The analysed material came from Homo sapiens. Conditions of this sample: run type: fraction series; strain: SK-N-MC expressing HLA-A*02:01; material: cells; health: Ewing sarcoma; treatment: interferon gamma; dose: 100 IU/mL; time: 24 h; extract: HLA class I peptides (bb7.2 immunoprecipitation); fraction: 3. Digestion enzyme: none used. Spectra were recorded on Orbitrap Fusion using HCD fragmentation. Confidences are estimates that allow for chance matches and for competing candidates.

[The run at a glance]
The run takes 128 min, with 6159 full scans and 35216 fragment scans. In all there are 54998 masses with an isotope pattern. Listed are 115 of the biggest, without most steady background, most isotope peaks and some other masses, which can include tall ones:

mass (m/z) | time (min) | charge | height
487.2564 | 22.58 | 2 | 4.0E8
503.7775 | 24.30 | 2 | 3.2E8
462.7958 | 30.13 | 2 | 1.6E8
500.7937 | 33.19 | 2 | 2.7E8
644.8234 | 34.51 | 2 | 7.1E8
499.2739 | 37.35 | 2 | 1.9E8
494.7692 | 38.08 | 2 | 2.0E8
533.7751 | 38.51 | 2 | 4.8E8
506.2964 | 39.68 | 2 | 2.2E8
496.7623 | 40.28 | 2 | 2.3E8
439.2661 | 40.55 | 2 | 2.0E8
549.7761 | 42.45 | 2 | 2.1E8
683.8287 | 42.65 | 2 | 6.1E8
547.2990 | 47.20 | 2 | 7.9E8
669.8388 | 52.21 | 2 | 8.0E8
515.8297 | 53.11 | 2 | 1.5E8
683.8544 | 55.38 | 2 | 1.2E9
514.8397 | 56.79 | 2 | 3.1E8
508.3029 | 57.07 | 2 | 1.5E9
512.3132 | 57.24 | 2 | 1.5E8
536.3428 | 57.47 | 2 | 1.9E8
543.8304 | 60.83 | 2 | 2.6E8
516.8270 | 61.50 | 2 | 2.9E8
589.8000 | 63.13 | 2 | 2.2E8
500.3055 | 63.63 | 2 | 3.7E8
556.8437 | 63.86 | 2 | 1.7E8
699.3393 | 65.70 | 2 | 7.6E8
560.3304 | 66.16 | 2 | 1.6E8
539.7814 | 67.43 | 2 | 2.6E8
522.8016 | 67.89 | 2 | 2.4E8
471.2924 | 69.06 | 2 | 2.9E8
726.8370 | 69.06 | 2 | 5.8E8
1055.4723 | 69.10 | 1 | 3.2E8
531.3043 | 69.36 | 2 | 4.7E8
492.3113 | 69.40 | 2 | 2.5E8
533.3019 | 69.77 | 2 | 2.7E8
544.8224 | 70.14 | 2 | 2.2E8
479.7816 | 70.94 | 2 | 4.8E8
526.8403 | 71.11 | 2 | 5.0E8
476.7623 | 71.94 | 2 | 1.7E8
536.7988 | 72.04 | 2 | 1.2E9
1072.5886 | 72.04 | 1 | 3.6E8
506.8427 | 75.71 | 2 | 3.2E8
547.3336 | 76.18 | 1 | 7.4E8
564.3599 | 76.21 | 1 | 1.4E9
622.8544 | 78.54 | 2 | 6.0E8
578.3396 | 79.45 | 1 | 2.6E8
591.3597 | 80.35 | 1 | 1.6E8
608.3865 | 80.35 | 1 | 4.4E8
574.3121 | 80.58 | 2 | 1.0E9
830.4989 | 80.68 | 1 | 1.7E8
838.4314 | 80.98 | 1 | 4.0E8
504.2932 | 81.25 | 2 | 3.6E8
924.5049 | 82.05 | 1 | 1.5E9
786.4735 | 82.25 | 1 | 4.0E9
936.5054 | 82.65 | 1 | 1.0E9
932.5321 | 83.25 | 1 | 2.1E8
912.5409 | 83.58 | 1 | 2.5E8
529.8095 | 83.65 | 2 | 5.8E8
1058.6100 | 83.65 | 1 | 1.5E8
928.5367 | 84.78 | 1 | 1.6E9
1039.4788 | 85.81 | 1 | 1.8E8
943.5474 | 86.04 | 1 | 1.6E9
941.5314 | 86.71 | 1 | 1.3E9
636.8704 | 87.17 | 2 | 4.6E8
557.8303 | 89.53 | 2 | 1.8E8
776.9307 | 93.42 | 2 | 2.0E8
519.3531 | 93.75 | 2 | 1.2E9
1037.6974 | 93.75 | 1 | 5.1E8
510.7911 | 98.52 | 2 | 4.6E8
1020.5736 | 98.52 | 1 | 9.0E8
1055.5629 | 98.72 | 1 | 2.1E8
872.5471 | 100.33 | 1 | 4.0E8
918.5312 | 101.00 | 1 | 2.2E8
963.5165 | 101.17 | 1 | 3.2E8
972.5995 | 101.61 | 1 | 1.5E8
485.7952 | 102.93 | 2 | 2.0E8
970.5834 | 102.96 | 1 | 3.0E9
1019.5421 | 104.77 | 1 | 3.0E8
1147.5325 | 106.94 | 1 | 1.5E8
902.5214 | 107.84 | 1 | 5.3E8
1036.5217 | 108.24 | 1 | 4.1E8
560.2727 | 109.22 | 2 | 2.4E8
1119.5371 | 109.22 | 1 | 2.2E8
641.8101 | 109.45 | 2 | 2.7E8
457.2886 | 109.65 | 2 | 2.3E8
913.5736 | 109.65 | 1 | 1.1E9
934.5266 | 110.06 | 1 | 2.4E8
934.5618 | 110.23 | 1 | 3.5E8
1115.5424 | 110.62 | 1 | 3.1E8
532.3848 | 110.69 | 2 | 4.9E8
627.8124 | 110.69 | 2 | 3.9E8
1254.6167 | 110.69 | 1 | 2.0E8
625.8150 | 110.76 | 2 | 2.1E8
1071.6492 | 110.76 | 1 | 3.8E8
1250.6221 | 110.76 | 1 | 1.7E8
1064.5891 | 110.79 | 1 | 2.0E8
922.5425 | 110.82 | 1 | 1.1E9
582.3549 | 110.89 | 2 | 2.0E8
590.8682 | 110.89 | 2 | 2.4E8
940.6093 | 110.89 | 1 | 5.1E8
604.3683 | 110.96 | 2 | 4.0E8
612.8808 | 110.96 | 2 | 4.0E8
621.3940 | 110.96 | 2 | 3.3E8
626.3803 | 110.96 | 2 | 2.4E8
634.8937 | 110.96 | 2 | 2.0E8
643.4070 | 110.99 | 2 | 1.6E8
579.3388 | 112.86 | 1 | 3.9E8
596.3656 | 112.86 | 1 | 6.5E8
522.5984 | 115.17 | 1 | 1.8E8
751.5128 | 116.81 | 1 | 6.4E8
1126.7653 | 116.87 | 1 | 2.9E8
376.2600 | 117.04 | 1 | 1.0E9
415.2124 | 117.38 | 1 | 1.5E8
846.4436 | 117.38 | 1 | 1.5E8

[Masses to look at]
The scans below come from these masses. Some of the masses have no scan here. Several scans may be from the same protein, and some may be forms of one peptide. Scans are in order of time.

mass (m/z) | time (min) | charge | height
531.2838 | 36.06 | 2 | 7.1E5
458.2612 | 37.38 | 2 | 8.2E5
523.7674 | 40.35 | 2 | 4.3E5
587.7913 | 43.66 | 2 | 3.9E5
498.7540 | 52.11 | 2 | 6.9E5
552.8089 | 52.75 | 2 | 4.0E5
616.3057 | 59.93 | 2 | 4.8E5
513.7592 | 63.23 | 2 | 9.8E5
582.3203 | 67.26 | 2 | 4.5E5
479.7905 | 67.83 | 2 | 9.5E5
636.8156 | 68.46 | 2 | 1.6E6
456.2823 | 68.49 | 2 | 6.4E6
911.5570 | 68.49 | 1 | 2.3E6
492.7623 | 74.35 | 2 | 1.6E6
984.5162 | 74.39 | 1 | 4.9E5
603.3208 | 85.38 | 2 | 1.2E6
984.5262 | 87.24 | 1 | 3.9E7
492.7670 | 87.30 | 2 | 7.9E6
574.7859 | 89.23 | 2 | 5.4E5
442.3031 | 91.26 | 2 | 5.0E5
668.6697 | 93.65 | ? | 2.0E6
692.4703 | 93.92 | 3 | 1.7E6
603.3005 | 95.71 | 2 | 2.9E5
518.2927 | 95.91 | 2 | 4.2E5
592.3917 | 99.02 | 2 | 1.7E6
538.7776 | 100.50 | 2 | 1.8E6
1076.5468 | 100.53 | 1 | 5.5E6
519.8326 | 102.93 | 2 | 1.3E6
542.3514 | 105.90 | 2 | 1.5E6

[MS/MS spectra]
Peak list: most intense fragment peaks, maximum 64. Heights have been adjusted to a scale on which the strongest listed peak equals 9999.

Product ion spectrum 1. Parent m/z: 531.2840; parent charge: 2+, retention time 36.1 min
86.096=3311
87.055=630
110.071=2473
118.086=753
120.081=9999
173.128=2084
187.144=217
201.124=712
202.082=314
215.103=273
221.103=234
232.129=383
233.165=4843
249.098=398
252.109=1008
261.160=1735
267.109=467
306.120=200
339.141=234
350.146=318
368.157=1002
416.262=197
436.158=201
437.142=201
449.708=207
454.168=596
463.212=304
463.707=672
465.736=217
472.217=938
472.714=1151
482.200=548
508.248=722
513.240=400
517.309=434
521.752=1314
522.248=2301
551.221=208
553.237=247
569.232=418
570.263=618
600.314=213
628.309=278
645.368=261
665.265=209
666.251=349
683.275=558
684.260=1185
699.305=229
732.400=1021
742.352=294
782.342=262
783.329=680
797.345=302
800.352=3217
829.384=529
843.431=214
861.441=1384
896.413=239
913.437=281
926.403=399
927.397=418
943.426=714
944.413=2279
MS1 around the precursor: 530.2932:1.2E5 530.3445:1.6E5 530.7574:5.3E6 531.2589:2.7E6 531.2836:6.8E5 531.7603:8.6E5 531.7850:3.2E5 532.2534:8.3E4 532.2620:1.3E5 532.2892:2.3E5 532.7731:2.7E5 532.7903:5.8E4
Sequence: SLESQTRQL (confidence 95%)
Protein: C-Jun-amino-terminal kinase-interacting protein 4 (SPAG9, O60271)
Assignments:
416.262,y3
517.309,y4
645.368,y5
732.400,y6
861.441,y7
201.124,b2
465.736,b8²⁺
843.431,y7-H2O
913.437,b8-NH3
173.128,a2
86.096,imm. L/I
Probably co-isolated: FLTEHNSNV (2+), giving y1 118.086, y2 232.129, b2 261.160, y5 570.263, b5 628.309, y6 699.305, b6 742.352, y7 800.352, b7 829.384, b8 943.426

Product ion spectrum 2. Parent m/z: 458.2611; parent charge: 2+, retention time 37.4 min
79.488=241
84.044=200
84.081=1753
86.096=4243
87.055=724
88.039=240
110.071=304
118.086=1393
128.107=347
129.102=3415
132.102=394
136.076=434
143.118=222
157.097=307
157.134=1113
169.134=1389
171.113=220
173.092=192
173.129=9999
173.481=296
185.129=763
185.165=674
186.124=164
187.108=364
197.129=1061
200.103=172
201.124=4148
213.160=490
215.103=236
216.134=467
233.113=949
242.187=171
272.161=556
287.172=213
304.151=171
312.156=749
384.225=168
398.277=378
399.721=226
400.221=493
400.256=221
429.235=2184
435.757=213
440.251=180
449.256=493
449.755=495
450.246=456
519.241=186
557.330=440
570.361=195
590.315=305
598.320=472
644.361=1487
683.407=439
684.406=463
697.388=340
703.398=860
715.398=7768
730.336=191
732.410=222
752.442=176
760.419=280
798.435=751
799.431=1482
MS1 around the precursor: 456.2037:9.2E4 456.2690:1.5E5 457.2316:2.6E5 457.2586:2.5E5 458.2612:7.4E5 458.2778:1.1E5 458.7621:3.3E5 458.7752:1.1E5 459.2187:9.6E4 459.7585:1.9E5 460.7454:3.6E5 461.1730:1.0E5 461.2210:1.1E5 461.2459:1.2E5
Sequence: SLASKPVDV (confidence 99%)
Protein: Trimeric intracellular cation channel type B (TMEM38B, Q9NVV0)
Assignments:
118.086,y1
233.113,y2
429.235,y4
557.330,y5
644.361,y6
715.398,y7
201.124,b2
272.161,b3
683.407,b7
798.435,b8
399.721,b8²⁺
215.103,y2-H2O
697.388,y7-H2O
173.129,a2
449.256,prec-H2O²⁺
157.134,internal LA-CO
169.134,internal PV-CO
185.129,internal LA
197.129,internal PV
216.134,internal SK
287.172,internal ASK
312.156,internal PVD
384.225,internal ASKP
400.256,internal LASK
440.251,internal KPVD
84.081,imm. K-NH3
86.096,imm. L/I
88.039,imm. D
449.755,prec-H2O²⁺ isotope

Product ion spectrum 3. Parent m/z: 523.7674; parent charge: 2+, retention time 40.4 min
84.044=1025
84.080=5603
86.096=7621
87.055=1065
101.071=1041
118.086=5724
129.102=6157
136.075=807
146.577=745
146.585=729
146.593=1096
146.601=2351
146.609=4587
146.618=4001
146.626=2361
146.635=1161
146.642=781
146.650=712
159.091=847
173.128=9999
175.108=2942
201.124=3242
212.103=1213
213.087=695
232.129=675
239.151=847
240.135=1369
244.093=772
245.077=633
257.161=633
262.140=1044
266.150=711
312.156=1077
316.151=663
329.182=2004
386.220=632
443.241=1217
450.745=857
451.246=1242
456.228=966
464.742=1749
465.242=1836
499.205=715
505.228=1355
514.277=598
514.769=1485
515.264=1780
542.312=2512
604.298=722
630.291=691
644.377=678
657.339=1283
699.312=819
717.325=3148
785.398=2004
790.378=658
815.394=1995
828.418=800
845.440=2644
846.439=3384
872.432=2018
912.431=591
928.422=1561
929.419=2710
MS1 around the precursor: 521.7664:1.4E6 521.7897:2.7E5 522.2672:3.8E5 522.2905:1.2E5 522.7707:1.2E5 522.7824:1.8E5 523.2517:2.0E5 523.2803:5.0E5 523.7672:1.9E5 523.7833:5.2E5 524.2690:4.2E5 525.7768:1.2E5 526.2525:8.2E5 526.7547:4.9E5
Sequence: KQWVDQSGV (confidence 99%)
Protein: Transcription initiation factor TFIID subunit 2 (TAF2, Q6P1X5)
Assignments:
118.086,y1
175.108,y2
262.140,y3
505.228,y5
604.298,y6
790.378,y7
257.161,b2
443.241,b3
542.312,b4
657.339,b5
785.398,b6
872.432,b7
239.151,b2-H2O
240.135,b2-NH3
912.431,b8-NH3
456.228,b8-H2O²⁺
514.769,prec-H2O²⁺
84.044,imm. Q-NH3
84.080,imm. K-NH3
101.071,imm. Q
159.091,imm. W

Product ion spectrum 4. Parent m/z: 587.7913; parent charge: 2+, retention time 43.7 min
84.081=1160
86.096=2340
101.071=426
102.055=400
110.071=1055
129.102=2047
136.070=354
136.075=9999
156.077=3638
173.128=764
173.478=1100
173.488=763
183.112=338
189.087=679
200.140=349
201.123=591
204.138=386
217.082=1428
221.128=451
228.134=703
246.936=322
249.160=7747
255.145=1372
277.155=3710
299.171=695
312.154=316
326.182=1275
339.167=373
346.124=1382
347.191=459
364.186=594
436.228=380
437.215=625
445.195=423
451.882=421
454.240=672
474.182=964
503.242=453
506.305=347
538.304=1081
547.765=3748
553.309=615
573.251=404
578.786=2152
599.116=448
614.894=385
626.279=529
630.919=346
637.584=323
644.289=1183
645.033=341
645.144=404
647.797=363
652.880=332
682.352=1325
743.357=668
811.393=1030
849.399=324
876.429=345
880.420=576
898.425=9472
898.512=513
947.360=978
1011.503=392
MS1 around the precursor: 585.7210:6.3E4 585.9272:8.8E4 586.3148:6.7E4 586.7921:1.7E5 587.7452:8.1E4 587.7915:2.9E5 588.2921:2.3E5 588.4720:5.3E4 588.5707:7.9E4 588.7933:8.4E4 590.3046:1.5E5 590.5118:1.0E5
Sequence: YLSEEVQAVH (confidence 99%)
Protein: Ubiquitin carboxyl-terminal hydrolase 39 (USP39, Q53GS9)
Assignments:
156.077,y1
255.145,y2
326.182,y3
454.240,y4
553.309,y5
682.352,y6
811.393,y7
898.425,y8
1011.503,y9
277.155,b2
364.186,b3
849.399,b7
436.228,y4-H2O
437.215,y4-NH3
880.420,y8-H2O
249.160,a2
578.786,prec-H2O²⁺
173.128,internal LS-CO
183.112,internal LS-H2O
189.087,internal SE-CO
200.140,internal VQ-CO
201.123,internal LS
217.082,internal SE
228.134,internal VQ
299.171,internal VQA
346.124,internal SEE
445.195,internal SEEV
86.096,imm. L/I
101.071,imm. Q
102.055,imm. E
110.071,imm. H
136.075,imm. Y

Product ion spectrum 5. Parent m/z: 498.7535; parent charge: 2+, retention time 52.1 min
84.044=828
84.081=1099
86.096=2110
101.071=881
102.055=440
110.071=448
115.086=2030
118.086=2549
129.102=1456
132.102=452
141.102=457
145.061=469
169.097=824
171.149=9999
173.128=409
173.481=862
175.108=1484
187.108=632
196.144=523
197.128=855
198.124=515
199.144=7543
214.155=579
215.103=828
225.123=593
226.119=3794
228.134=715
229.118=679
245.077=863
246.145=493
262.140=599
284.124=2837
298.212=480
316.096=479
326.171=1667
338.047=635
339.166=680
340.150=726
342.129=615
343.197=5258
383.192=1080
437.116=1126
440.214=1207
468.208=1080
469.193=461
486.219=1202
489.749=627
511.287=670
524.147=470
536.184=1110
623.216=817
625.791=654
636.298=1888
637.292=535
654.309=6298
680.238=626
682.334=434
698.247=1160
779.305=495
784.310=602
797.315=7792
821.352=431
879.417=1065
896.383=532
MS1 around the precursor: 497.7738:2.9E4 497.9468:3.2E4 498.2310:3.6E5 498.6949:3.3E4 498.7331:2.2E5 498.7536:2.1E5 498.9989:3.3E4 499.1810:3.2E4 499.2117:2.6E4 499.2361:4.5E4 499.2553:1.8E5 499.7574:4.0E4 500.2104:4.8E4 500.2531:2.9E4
Sequence: QLDEPAPQV (confidence 99%)
Protein: Zinc finger protein with KRAB and SCAN domains 3 (ZKSCAN3, Q9BRR0) (or a close relative)
Assignments:
118.086,y1
246.145,y2
343.197,y3
511.287,y5
486.219,b4
654.309,b6
879.417,b8
228.134,y2-H2O
229.118,y2-NH3
326.171,y3-NH3
225.123,b2-NH3
339.166,b3-H2O
340.150,b3-NH3
468.208,b4-H2O
469.193,b4-NH3
636.298,b6-H2O
101.071,a1
214.155,a2
489.749,prec-H2O²⁺
342.129,internal DEP
84.044,imm. E-H2O
86.096,imm. L/I
102.055,imm. E

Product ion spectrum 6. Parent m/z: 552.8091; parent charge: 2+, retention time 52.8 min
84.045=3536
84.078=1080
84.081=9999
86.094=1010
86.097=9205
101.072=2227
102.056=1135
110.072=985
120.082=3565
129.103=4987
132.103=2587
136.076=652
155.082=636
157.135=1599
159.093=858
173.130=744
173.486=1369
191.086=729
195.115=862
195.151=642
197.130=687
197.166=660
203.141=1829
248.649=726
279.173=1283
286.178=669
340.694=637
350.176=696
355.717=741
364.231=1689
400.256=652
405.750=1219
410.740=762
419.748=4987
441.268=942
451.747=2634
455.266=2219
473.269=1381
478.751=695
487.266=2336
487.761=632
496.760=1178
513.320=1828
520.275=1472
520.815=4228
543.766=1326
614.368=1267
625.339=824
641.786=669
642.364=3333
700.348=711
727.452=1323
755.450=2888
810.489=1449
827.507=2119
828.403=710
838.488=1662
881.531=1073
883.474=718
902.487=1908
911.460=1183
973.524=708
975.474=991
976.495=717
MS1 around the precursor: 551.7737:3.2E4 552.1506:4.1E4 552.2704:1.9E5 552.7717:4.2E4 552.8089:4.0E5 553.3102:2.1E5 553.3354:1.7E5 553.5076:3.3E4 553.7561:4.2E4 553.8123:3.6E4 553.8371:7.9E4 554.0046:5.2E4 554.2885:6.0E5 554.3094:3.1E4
Sequence: KLRDEIM(ox)AL (confidence 99%)
Protein: Dystonin (DST, Q03001)
Assignments:
132.103,y1
203.141,y2
350.176,y3
513.320,b4
642.364,b5
755.450,b6
902.487,b7
451.747,b7²⁺
973.524,b8
487.266,b8²⁺
286.178,y3-CH4SO
248.649,b4-NH3²⁺
625.339,b5-NH3
838.488,b7-CH4SO
478.751,b8-NH3²⁺
614.368,a5
727.452,a6
520.815,prec-CH4SO²⁺
84.045,imm. E-H2O
84.081,imm. K-NH3
86.097,imm. L/I
102.056,imm. E

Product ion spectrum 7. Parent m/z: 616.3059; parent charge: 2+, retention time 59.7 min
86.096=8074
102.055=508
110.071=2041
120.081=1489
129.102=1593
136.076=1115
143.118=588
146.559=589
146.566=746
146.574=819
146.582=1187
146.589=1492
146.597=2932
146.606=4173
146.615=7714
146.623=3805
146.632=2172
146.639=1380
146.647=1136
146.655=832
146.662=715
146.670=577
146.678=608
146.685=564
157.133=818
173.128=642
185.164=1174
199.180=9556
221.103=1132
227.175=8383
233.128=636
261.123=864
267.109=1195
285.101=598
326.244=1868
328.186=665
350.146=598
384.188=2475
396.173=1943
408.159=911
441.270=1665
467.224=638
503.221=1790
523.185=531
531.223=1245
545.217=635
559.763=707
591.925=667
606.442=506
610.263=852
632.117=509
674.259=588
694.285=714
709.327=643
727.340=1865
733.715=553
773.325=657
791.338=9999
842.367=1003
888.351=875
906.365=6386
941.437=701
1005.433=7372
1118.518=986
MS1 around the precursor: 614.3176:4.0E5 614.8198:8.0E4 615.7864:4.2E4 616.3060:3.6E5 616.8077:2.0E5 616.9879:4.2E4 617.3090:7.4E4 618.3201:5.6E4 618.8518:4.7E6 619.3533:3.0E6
Sequence: ILVDPYM(ox)HEV (confidence 99%)
Protein: Transcription initiation factor TFIID subunit 2 (TAF2, Q6P1X5)
Assignments:
384.188,y3
531.223,y4
694.285,y5
791.338,y6
396.173,y6²⁺
906.365,y7
1005.433,y8
503.221,y8²⁺
1118.518,y9
559.763,y9²⁺
227.175,b2
326.244,b3
441.270,b4
467.224,y4-CH4SO
727.340,y6-CH4SO
773.325,y6-H2O
842.367,y7-CH4SO
888.351,y7-H2O
941.437,y8-CH4SO
199.180,a2
233.128,internal PY-CO
261.123,internal PY
267.109,internal HE
285.101,internal M(ox)H
328.186,internal LVD
408.159,internal PYM(ox)
523.185,internal DPYM(ox)
545.217,internal PYM(ox)H
674.259,internal PYM(ox)HE
86.096,imm. L/I
102.055,imm. E
110.071,imm. H
136.076,imm. Y

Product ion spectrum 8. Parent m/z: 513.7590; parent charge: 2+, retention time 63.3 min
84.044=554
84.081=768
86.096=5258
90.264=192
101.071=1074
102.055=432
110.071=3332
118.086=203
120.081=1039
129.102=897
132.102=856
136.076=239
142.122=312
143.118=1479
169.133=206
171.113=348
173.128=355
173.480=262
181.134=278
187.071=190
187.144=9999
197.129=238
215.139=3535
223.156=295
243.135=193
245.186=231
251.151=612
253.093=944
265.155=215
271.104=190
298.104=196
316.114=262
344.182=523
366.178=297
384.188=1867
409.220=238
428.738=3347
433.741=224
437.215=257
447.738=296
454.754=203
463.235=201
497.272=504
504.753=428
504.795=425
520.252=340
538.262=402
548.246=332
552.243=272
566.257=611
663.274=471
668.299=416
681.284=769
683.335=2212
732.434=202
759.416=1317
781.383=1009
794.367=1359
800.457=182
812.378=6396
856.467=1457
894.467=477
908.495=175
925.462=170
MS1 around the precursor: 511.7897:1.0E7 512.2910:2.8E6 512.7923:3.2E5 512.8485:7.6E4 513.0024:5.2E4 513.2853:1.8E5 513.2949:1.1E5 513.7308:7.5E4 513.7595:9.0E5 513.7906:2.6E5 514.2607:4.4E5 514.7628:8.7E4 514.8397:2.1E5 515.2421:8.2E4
Sequence: TLEGELHDL (confidence 95%)
Protein: Prelamin-A/C (LMNA, P02545)
Assignments:
132.102,y1
384.188,y3
497.272,y4
683.335,y6
812.378,y7
925.462,y8
463.235,y8²⁺
215.139,b2
344.182,b3
366.178,y3-H2O
794.367,y7-H2O
197.129,b2-H2O
187.144,a2
504.753,prec-H2O²⁺
187.071,internal EG
223.156,internal LH-CO
243.135,internal LE
251.151,internal LH
253.093,internal HD
298.104,internal EGE-H2O
316.114,internal EGE
437.215,internal GELH
84.044,imm. E-H2O
86.096,imm. L/I
102.055,imm. E
110.071,imm. H

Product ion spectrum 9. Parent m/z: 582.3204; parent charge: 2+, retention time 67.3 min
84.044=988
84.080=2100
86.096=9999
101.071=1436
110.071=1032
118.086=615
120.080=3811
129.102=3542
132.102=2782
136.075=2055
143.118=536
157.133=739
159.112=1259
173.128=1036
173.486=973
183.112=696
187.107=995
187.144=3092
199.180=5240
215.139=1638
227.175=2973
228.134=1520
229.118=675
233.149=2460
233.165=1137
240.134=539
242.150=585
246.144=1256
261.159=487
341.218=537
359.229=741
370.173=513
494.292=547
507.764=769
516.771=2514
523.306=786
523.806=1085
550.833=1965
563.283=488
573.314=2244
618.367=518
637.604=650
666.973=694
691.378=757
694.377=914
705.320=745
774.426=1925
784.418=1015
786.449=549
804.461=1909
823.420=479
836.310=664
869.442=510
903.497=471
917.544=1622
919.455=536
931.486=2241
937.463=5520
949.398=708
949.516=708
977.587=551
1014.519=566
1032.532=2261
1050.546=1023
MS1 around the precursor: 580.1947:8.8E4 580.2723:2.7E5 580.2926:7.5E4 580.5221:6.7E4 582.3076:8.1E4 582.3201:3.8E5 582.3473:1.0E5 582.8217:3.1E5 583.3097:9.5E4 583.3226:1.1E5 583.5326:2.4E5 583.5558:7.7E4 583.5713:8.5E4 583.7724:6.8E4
Sequence: LLNEKGEFTI (confidence 99%)
Protein: Glycine--tRNA ligase (GARS1, P41250)
Assignments:
132.102,y1
233.149,y2
694.377,y6
823.420,y7
937.463,y8
1050.546,y9
227.175,b2
341.218,b3
784.418,b7
931.486,b8
1032.532,b9
516.771,b9²⁺
215.139,y2-H2O
919.455,y8-H2O
1014.519,b9-H2O
507.764,b9-H2O²⁺
199.180,a2
903.497,a8
573.314,prec-H2O²⁺
228.134,internal LN
84.044,imm. E-H2O
84.080,imm. K-NH3
86.096,imm. L/I
120.080,imm. F

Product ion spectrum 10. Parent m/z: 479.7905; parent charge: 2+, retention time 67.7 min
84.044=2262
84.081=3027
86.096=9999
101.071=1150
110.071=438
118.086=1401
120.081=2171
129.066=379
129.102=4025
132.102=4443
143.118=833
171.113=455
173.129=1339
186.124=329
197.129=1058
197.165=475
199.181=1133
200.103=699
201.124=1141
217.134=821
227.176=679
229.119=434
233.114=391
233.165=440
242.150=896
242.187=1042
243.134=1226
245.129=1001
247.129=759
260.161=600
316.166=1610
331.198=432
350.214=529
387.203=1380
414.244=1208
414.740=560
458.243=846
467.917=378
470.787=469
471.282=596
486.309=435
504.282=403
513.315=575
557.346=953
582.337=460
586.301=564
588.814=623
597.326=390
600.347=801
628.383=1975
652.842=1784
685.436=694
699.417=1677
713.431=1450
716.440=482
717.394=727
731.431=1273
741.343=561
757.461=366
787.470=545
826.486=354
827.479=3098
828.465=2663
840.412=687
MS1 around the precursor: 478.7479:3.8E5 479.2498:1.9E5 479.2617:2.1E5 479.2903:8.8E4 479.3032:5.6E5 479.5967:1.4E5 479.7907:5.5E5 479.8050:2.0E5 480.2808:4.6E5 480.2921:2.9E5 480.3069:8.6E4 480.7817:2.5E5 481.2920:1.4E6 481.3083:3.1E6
Sequence: KLPFAAAQI (confidence 99%)
Protein: Glycine--tRNA ligase (GARS1, P41250)
Assignments:
132.102,y1
260.161,y2
331.198,y3
717.394,y7
242.187,b2
486.309,b4
557.346,b5
628.383,b6
699.417,b7
350.214,b7²⁺
827.479,b8
414.244,b8²⁺
242.150,y2-H2O
243.134,y2-NH3
470.787,prec-H2O²⁺
471.282,prec-NH3²⁺
200.103,internal AQ
217.134,internal PF-CO
245.129,internal PF
316.166,internal PFA
387.203,internal PFAA
458.243,internal PFAAA
586.301,internal PFAAAQ
84.044,imm. Q-NH3
84.081,imm. K-NH3
86.096,imm. L/I
101.071,imm. Q
120.081,imm. F

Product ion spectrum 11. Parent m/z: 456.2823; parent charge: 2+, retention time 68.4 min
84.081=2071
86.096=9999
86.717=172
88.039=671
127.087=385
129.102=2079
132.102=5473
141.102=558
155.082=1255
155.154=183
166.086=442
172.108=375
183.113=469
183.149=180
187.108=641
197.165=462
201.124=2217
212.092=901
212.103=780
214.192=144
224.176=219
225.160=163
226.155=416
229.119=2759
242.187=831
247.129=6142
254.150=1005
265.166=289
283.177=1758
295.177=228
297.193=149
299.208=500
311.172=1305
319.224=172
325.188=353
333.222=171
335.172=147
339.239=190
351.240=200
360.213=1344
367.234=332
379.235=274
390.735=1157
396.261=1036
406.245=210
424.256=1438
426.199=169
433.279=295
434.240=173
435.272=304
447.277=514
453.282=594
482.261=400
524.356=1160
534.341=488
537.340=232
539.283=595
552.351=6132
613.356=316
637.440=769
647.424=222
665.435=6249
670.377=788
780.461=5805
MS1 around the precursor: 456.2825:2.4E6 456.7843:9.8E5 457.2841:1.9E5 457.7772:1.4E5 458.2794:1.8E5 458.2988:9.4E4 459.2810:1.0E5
Sequence: KLGPGVIDL (confidence 99%)
Protein: Transcription factor SOX-6 (SOX6, P35712)
Assignments:
132.102,y1
247.129,y2
360.213,y3
613.356,y6
670.377,y7
242.187,b2
299.208,b3
396.261,b4
453.282,b5
552.351,b6
665.435,b7
333.222,b7²⁺
780.461,b8
390.735,b8²⁺
229.119,y2-H2O
224.176,b2-H2O
225.160,b2-NH3
379.235,b4-NH3
435.272,b5-H2O
534.341,b6-H2O
647.424,b7-H2O
214.192,a2
524.356,a6
637.440,a7
447.277,prec-H2O²⁺
127.087,internal GP-CO
155.082,internal GP
212.103,internal GPG
254.150,internal PGV
311.172,internal GPGV
325.188,internal LGPG
367.234,internal PGVI
482.261,internal PGVID
84.081,imm. K-NH3
86.096,imm. L/I
88.039,imm. D

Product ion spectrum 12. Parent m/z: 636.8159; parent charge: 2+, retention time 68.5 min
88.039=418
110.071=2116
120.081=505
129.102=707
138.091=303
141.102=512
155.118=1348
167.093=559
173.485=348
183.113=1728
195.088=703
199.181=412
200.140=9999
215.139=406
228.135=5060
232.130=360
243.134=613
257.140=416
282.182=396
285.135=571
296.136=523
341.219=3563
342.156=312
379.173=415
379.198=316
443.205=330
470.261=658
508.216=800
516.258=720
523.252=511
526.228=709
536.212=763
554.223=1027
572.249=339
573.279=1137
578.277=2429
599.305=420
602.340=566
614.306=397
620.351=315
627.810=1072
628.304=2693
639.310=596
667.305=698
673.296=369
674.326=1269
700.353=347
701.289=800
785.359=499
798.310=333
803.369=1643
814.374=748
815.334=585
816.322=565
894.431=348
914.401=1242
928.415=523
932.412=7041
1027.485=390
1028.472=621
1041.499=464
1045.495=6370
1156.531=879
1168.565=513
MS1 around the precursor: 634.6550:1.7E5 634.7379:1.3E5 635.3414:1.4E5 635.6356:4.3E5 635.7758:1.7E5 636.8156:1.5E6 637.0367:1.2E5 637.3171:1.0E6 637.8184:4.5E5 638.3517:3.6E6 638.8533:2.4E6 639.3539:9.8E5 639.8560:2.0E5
Sequence: NLIEETGHFNV (confidence 99%)
Protein: Protein ENL (MLLT1, Q03111)
Assignments:
232.130,y2
379.198,y3
516.258,y4
573.279,y5
674.326,y6
803.369,y7
932.412,y8
1045.495,y9
523.252,y9²⁺
228.135,b2
341.219,b3
470.261,b4
599.305,b5
700.353,b6
894.431,b8
1041.499,b9
578.277,b10²⁺
785.359,y7-H2O
914.401,y8-H2O
1027.485,y9-H2O
1028.472,y9-NH3
200.140,a2
627.810,prec-H2O²⁺
628.304,prec-NH3²⁺
167.093,internal GH-CO
195.088,internal GH
215.139,internal IE-CO
243.134,internal IE
257.140,internal HF-CO
285.135,internal HF
296.136,internal TGH
342.156,internal GHF
443.205,internal TGHF
110.071,imm. H
120.081,imm. F

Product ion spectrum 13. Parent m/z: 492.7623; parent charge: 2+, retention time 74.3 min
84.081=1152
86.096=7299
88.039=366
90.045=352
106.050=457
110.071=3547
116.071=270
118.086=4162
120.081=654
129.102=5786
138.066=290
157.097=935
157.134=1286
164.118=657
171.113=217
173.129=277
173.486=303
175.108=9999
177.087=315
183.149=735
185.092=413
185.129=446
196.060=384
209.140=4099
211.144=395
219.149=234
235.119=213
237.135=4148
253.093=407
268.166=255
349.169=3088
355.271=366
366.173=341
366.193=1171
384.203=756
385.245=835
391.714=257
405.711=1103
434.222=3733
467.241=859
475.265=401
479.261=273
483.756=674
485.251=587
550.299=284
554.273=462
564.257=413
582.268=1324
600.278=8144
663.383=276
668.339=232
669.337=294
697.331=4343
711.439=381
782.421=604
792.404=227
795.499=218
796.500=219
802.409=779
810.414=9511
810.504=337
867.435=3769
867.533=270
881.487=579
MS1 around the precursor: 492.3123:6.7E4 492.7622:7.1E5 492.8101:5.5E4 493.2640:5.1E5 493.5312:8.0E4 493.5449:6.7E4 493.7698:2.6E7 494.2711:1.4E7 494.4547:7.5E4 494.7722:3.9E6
Sequence: HVFTDPLGV (confidence 99%)
Protein: C-Jun-amino-terminal kinase-interacting protein 4 (SPAG9, O60271)
Assignments:
118.086,y1
175.108,y2
385.245,y4
237.135,b2
384.203,b3
485.251,b4
600.278,b5
697.331,b6
349.169,b6²⁺
810.414,b7
405.711,b7²⁺
867.435,b8
434.222,b8²⁺
157.097,y2-H2O
366.193,b3-H2O
467.241,b4-H2O
582.268,b5-H2O
792.404,b7-H2O
209.140,a2
669.337,a6
782.421,a7
483.756,prec-H2O²⁺
171.113,internal LG
183.149,internal PL-CO
211.144,internal PL
268.166,internal PLG
86.096,imm. L/I
88.039,imm. D
110.071,imm. H
120.081,imm. F

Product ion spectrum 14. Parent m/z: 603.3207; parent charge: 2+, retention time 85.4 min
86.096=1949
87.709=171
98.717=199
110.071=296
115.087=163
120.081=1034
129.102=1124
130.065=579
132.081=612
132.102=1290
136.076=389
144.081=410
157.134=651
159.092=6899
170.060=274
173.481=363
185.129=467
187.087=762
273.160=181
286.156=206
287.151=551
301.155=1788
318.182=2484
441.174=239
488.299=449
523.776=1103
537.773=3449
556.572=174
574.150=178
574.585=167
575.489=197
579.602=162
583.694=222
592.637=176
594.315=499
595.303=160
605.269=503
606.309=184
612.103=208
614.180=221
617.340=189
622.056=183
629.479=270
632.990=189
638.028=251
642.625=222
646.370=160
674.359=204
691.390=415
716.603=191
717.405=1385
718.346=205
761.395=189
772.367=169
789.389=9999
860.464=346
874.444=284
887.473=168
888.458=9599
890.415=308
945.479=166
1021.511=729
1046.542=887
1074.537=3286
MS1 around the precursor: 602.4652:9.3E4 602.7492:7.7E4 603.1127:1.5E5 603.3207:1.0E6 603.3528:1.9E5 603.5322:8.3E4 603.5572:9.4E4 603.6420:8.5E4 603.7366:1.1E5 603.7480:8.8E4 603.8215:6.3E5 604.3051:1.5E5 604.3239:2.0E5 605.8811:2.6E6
Sequence: ALFREGDVWI (confidence 99%)
Protein: Dual specificity mitogen-activated protein kinase kinase 6 (MAP2K6, P52564) (or a close relative)
Assignments:
132.102,y1
318.182,y2
718.346,y6
874.444,y7
1021.511,y8
185.129,b2
488.299,b4
617.340,b5
674.359,b6
789.389,b7
888.458,b8
1074.537,b9
537.773,b9²⁺
772.367,b7-NH3
157.134,a2
646.370,a6
761.395,a7
860.464,a8
1046.542,a9
594.315,prec-H2O²⁺
286.156,internal VW
86.096,imm. L/I
120.081,imm. F
159.092,imm. W

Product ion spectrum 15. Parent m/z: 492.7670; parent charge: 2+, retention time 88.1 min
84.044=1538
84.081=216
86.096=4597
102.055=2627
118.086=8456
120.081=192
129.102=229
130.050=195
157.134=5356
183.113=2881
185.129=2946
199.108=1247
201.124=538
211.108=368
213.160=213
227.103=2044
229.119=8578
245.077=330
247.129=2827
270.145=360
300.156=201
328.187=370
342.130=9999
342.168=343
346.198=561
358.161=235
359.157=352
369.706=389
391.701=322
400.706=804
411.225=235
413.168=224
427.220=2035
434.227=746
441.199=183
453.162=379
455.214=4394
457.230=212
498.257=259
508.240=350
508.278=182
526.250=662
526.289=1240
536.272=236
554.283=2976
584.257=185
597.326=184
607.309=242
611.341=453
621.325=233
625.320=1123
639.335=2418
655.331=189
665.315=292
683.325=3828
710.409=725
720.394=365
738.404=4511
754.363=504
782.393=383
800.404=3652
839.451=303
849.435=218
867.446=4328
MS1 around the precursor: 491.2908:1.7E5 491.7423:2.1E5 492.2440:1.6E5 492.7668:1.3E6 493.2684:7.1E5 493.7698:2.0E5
Sequence: ALPEDLVEV (confidence 99%)
Protein: Plastin-3 (PLS3, P13797) (or a close relative)
Assignments:
118.086,y1
247.129,y2
346.198,y3
800.404,y7
185.129,b2
411.225,b4
526.250,b5
639.335,b6
738.404,b7
867.446,b8
229.119,y2-H2O
328.187,y3-H2O
782.393,y7-H2O
508.240,b5-H2O
621.325,b6-H2O
720.394,b7-H2O
849.435,b8-H2O
157.134,a2
498.257,a5
611.341,a6
710.409,a7
839.451,a8
199.108,internal PE-CO
213.160,internal LV
227.103,internal PE
245.077,internal ED
342.130,internal PED
358.161,internal EDL
455.214,internal LPED
457.230,internal EDLV
554.283,internal PEDLV
683.325,internal PEDLVE
84.044,imm. E-H2O
86.096,imm. L/I
102.055,imm. E

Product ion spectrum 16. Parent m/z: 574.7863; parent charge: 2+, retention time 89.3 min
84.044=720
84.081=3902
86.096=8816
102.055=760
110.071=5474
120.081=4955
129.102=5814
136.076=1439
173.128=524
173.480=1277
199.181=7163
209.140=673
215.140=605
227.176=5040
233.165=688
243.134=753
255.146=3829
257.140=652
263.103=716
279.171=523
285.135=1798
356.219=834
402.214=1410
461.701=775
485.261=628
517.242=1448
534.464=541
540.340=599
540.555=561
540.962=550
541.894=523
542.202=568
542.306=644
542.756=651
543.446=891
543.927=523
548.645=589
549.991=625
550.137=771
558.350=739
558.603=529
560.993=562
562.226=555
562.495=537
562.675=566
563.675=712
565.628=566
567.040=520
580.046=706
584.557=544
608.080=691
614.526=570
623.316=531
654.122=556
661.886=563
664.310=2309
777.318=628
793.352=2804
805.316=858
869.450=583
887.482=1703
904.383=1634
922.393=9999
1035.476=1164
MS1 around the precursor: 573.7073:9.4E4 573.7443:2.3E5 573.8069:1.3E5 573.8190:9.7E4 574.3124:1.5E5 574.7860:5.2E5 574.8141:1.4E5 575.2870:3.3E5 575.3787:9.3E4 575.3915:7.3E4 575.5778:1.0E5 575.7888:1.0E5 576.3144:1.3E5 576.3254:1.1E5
Sequence: LLEEFDFHV (confidence 99%)
Protein: General vesicular transport factor p115 (USO1, O60763)
Assignments:
255.146,y2
402.214,y3
517.242,y4
664.310,y5
793.352,y6
922.393,y7
461.701,y7²⁺
1035.476,y8
227.176,b2
356.219,b3
485.261,b4
904.383,y7-H2O
199.181,a2
215.140,internal LE-CO
243.134,internal LE
257.140,internal FH-CO
263.103,internal FD
285.135,internal FH
84.044,imm. E-H2O
86.096,imm. L/I
102.055,imm. E
110.071,imm. H
120.081,imm. F

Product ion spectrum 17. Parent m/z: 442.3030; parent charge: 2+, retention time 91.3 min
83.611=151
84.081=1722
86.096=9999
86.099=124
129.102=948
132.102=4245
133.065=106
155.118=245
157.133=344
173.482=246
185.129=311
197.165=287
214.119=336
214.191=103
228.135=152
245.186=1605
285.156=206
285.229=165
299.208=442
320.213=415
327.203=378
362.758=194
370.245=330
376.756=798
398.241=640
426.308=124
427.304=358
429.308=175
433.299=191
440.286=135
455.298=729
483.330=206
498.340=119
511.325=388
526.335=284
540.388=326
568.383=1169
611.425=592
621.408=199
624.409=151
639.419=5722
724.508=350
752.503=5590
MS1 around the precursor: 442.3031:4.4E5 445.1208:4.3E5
Sequence: KLGGVLALL (confidence 99%)
Protein: Cytochrome b (MT-CYB, P00156)
Assignments:
132.102,y1
245.186,y2
429.308,y4
299.208,b3
455.298,b5
568.383,b6
639.419,b7
320.213,b7²⁺
752.503,b8
376.756,b8²⁺
621.408,b7-H2O
214.191,a2
427.304,a5
540.388,a6
611.425,a7
724.508,a8
433.299,prec-H2O²⁺
157.133,internal LA-CO
185.129,internal LA
214.119,internal GGV
228.135,internal LGG
327.203,internal LGGV
84.081,imm. K-NH3
86.096,imm. L/I

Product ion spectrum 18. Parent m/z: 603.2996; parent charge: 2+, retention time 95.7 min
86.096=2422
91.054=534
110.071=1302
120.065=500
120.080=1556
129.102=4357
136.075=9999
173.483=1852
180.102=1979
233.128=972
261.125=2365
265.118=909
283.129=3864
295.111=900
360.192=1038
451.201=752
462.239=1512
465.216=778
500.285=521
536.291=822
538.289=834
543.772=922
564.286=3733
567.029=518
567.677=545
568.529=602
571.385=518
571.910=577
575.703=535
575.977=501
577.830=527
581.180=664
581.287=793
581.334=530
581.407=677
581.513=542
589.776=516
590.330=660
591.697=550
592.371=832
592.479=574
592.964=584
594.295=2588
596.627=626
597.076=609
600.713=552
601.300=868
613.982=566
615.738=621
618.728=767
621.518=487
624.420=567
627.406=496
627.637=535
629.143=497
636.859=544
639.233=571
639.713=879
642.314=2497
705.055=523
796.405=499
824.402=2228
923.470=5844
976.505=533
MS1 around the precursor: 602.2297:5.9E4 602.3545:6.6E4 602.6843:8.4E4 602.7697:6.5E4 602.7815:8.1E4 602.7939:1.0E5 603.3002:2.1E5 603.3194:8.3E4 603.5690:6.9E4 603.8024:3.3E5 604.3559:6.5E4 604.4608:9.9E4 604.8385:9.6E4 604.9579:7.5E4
Sequence: IM(ox)FGVPYVYT (confidence 99%)
Protein: General transcription and DNA repair factor IIH helicase subunit XPD (ERCC2, P18074)
Assignments:
120.065,y1
283.129,y2
642.314,y5
261.125,b2
465.216,b4
564.286,b5
824.402,b7
923.470,b8
265.118,y2-H2O
500.285,b5-CH4SO
536.291,a5
796.405,a7
594.295,prec-H2O²⁺
295.111,internal M(ox)F
360.192,internal VPY
451.201,internal M(ox)FGV
86.096,imm. L/I
120.080,imm. F
136.075,imm. Y

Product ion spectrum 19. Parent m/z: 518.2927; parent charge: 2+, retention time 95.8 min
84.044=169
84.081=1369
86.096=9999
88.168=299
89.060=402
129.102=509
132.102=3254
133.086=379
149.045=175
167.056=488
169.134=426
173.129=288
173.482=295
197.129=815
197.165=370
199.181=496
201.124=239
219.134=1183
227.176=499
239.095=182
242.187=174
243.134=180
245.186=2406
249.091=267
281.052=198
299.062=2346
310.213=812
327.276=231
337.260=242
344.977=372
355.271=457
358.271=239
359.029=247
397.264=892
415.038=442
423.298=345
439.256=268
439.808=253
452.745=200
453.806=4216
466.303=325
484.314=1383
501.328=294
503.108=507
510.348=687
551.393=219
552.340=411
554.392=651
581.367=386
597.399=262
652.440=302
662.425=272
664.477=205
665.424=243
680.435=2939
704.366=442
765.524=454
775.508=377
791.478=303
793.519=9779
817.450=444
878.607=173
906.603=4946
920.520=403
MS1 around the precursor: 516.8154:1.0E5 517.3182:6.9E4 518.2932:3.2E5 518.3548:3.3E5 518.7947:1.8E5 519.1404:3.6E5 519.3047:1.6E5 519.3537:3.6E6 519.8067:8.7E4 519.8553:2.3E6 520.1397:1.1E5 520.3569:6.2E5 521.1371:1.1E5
Sequence: TM(ox)ITQLISL (confidence 70%)
Protein: Transcription factor SOX-6 (SOX6, P35712), if the peptide is right
Assignments:
132.102,y1
219.134,y2
249.091,b2
704.366,b6
817.450,b7
201.124,y2-H2O
84.044,imm. Q-NH3
86.096,imm. L/I

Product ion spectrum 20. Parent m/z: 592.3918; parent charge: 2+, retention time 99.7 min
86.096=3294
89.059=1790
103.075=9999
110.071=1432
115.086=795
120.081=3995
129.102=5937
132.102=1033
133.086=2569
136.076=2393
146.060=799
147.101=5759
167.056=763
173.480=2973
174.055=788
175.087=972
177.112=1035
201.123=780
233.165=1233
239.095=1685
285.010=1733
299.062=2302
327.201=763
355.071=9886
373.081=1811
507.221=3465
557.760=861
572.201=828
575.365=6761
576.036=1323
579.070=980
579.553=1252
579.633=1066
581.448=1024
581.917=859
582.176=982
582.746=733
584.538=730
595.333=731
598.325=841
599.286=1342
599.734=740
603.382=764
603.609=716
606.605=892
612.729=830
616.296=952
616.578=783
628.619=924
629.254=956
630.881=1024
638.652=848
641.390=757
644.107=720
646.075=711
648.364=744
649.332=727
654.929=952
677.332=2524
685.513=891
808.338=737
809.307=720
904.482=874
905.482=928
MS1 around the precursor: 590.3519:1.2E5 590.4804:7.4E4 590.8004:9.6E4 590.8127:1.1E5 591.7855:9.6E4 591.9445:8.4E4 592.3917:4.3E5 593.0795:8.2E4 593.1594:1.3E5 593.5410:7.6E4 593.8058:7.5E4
Sequence: no confident match

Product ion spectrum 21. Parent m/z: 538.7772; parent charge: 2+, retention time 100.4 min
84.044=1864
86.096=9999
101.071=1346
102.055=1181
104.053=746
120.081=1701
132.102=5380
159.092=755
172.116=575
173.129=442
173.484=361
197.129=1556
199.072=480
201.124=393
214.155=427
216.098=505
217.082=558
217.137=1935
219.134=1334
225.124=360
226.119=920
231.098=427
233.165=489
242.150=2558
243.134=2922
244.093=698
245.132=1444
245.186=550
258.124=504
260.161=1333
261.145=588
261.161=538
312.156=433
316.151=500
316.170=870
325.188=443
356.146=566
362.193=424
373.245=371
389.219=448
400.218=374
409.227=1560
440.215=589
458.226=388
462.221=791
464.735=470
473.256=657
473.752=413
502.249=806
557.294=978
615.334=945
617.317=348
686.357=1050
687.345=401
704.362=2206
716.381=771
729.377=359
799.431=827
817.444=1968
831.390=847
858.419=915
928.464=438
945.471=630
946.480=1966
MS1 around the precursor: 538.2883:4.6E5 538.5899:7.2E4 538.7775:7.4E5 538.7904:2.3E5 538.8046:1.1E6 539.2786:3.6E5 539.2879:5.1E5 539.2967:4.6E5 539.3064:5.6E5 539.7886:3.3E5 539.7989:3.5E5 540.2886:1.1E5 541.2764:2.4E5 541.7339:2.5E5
Sequence: MLAWINESL (confidence 99%)
Protein: Microtubule-associated protein RP/EB family member 1 (MAPRE1, Q15691)
Assignments:
132.102,y1
219.134,y2
462.221,y4
245.132,b2
316.170,b3
502.249,b4
615.334,b5
729.377,b6
858.419,b7
201.124,y2-H2O
557.294,y5-H2O
217.137,a2
199.072,internal ES-H2O
216.098,internal NE-CO
217.082,internal ES
244.093,internal NE
258.124,internal AW
84.044,imm. E-H2O
86.096,imm. L/I
102.055,imm. E
104.053,imm. M
159.092,imm. W

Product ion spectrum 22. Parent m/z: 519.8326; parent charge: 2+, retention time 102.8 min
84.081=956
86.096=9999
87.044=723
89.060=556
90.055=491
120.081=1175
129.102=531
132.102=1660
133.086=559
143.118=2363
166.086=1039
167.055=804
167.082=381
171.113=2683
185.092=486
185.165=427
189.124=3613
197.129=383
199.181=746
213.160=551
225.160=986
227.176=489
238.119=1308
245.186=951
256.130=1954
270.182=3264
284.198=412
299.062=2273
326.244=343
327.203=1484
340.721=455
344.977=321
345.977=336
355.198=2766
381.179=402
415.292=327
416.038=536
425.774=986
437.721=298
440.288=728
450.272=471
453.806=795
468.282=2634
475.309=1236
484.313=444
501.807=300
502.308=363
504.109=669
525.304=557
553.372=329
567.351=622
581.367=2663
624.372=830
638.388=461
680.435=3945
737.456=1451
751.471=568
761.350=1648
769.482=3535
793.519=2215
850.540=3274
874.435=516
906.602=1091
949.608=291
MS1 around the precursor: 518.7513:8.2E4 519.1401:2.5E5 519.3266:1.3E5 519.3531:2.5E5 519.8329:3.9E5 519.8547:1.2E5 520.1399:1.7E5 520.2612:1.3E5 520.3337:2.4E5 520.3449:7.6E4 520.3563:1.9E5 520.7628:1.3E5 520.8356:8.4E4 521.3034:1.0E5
Sequence: GLVPSAVLIVA (confidence 99%)
Protein: UBX domain-containing protein 1 (UBXN1, Q04323)
Assignments:
90.055,y1
189.124,y2
415.292,y4
769.482,y8
171.113,b2
270.182,b3
525.304,b6
624.372,b7
737.456,b8
850.540,b9
949.608,b10
284.198,y3-H2O
751.471,y8-H2O
143.118,a2
167.082,internal PS-H2O
185.092,internal PS
185.165,internal LV-CO
197.129,internal VP
199.181,internal LI-CO
213.160,internal LV
227.176,internal LI
238.119,internal PSA-H2O
256.130,internal PSA
326.244,internal VLI
355.198,internal VPSA
468.282,internal PSAVL
86.096,imm. L/I
Probably co-isolated: KLLEPVLLL (2+), giving y1 132.102, y2 245.186, b4 484.313, b5 581.367, b6 680.435, b7 793.519, b8 906.602

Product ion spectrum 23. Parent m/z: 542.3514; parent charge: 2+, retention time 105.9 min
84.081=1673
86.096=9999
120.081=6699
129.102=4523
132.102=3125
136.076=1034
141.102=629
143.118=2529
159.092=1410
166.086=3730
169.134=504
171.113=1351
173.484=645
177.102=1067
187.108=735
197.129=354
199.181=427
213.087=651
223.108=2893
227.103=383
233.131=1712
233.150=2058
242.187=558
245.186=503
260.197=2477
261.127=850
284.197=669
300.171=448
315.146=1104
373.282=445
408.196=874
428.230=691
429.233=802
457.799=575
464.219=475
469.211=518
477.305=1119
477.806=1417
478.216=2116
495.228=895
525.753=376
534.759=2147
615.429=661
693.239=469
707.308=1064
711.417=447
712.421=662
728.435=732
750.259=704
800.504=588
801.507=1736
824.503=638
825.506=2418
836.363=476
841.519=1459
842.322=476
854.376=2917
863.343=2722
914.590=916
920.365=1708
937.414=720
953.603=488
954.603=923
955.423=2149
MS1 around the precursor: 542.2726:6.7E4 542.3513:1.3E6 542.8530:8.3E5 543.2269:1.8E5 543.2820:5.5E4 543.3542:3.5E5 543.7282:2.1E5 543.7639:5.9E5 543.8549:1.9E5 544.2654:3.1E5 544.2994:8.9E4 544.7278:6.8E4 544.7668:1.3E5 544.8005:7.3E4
Sequence: GLLWQIIKI (confidence 98%)
Protein: Plastin-3 (PLS3, P13797)
Assignments:
132.102,y1
260.197,y2
373.282,y3
800.504,y6
171.113,b2
284.197,b3
711.417,b6
824.503,b7
242.187,y2-H2O
143.118,a2
428.230,internal LWQ
84.081,imm. K-NH3
86.096,imm. L/I
159.092,imm. W

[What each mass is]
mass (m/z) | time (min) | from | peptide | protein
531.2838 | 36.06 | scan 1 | SLESQTRQL | SPAG9
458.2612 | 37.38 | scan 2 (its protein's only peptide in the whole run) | SLASKPVDV | TMEM38B (rests on one peptide)
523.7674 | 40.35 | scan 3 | KQWVDQSGV | TAF2
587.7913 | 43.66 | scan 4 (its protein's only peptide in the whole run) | YLSEEVQAVH | USP39 (rests on one peptide)
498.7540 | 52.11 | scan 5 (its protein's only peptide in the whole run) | QLDEPAPQV | ZKSCAN3 (or a close relative) (rests on one peptide)
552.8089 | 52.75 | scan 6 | KLRDEIM(ox)AL | DST
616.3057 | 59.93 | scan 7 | ILVDPYM(ox)HEV | TAF2
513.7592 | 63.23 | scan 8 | TLEGELHDL | LMNA
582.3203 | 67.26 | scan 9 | LLNEKGEFTI | GARS1
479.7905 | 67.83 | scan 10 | KLPFAAAQI | GARS1
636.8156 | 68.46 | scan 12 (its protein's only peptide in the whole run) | NLIEETGHFNV | MLLT1 (rests on one peptide)
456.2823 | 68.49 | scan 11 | KLGPGVIDL | SOX6
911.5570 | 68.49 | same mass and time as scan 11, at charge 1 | KLGPGVIDL | SOX6
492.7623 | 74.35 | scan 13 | HVFTDPLGV | SPAG9
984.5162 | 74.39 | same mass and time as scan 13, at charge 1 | HVFTDPLGV | SPAG9
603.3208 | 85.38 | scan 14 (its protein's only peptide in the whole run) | ALFREGDVWI | MAP2K6 (or a close relative) (rests on one peptide)
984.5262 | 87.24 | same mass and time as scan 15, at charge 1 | ALPEDLVEV | PLS3 (or a close relative)
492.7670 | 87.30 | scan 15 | ALPEDLVEV | PLS3 (or a close relative)
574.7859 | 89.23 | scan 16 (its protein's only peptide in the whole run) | LLEEFDFHV | USO1 (rests on one peptide)
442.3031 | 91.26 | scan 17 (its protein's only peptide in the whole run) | KLGGVLALL | MT-CYB (rests on one peptide)
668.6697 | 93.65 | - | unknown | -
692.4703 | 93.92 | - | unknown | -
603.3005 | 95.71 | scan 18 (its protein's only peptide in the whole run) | IM(ox)FGVPYVYT | ERCC2 (rests on one peptide)
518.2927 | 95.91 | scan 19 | TM(ox)ITQLISL (uncertain) | SOX6, if the peptide is right
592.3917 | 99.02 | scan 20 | unknown | -
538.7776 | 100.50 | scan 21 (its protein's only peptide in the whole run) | MLAWINESL | MAPRE1 (rests on one peptide)
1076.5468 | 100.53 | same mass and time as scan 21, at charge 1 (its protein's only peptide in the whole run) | MLAWINESL | MAPRE1 (rests on one peptide)
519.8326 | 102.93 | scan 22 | GLVPSAVLIVA | UBXN1
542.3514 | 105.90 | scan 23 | GLLWQIIKI | PLS3

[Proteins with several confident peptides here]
- Scans 1 and 13: 2 peptides of C-Jun-amino-terminal kinase-interacting protein 4 (SPAG9, O60271). These scans cover residues 123-131 and 917-925 of its 1321 residues.
- Scans 3 and 7: 2 peptides of Transcription initiation factor TFIID subunit 2 (TAF2, Q6P1X5). These scans cover residues 256-265 and 520-528 of its 1199 residues.
- Scans 9 and 10: 2 peptides of Glycine--tRNA ligase (GARS1, P41250). These scans cover residues 318-326 and 533-542 of its 739 residues.
- Scans 15 and 23: 2 peptides of Plastin-3 (PLS3, P13797). These scans cover residues 229-237 and 602-610 of its 630 residues. 1 of the peptides could also come from a close relative.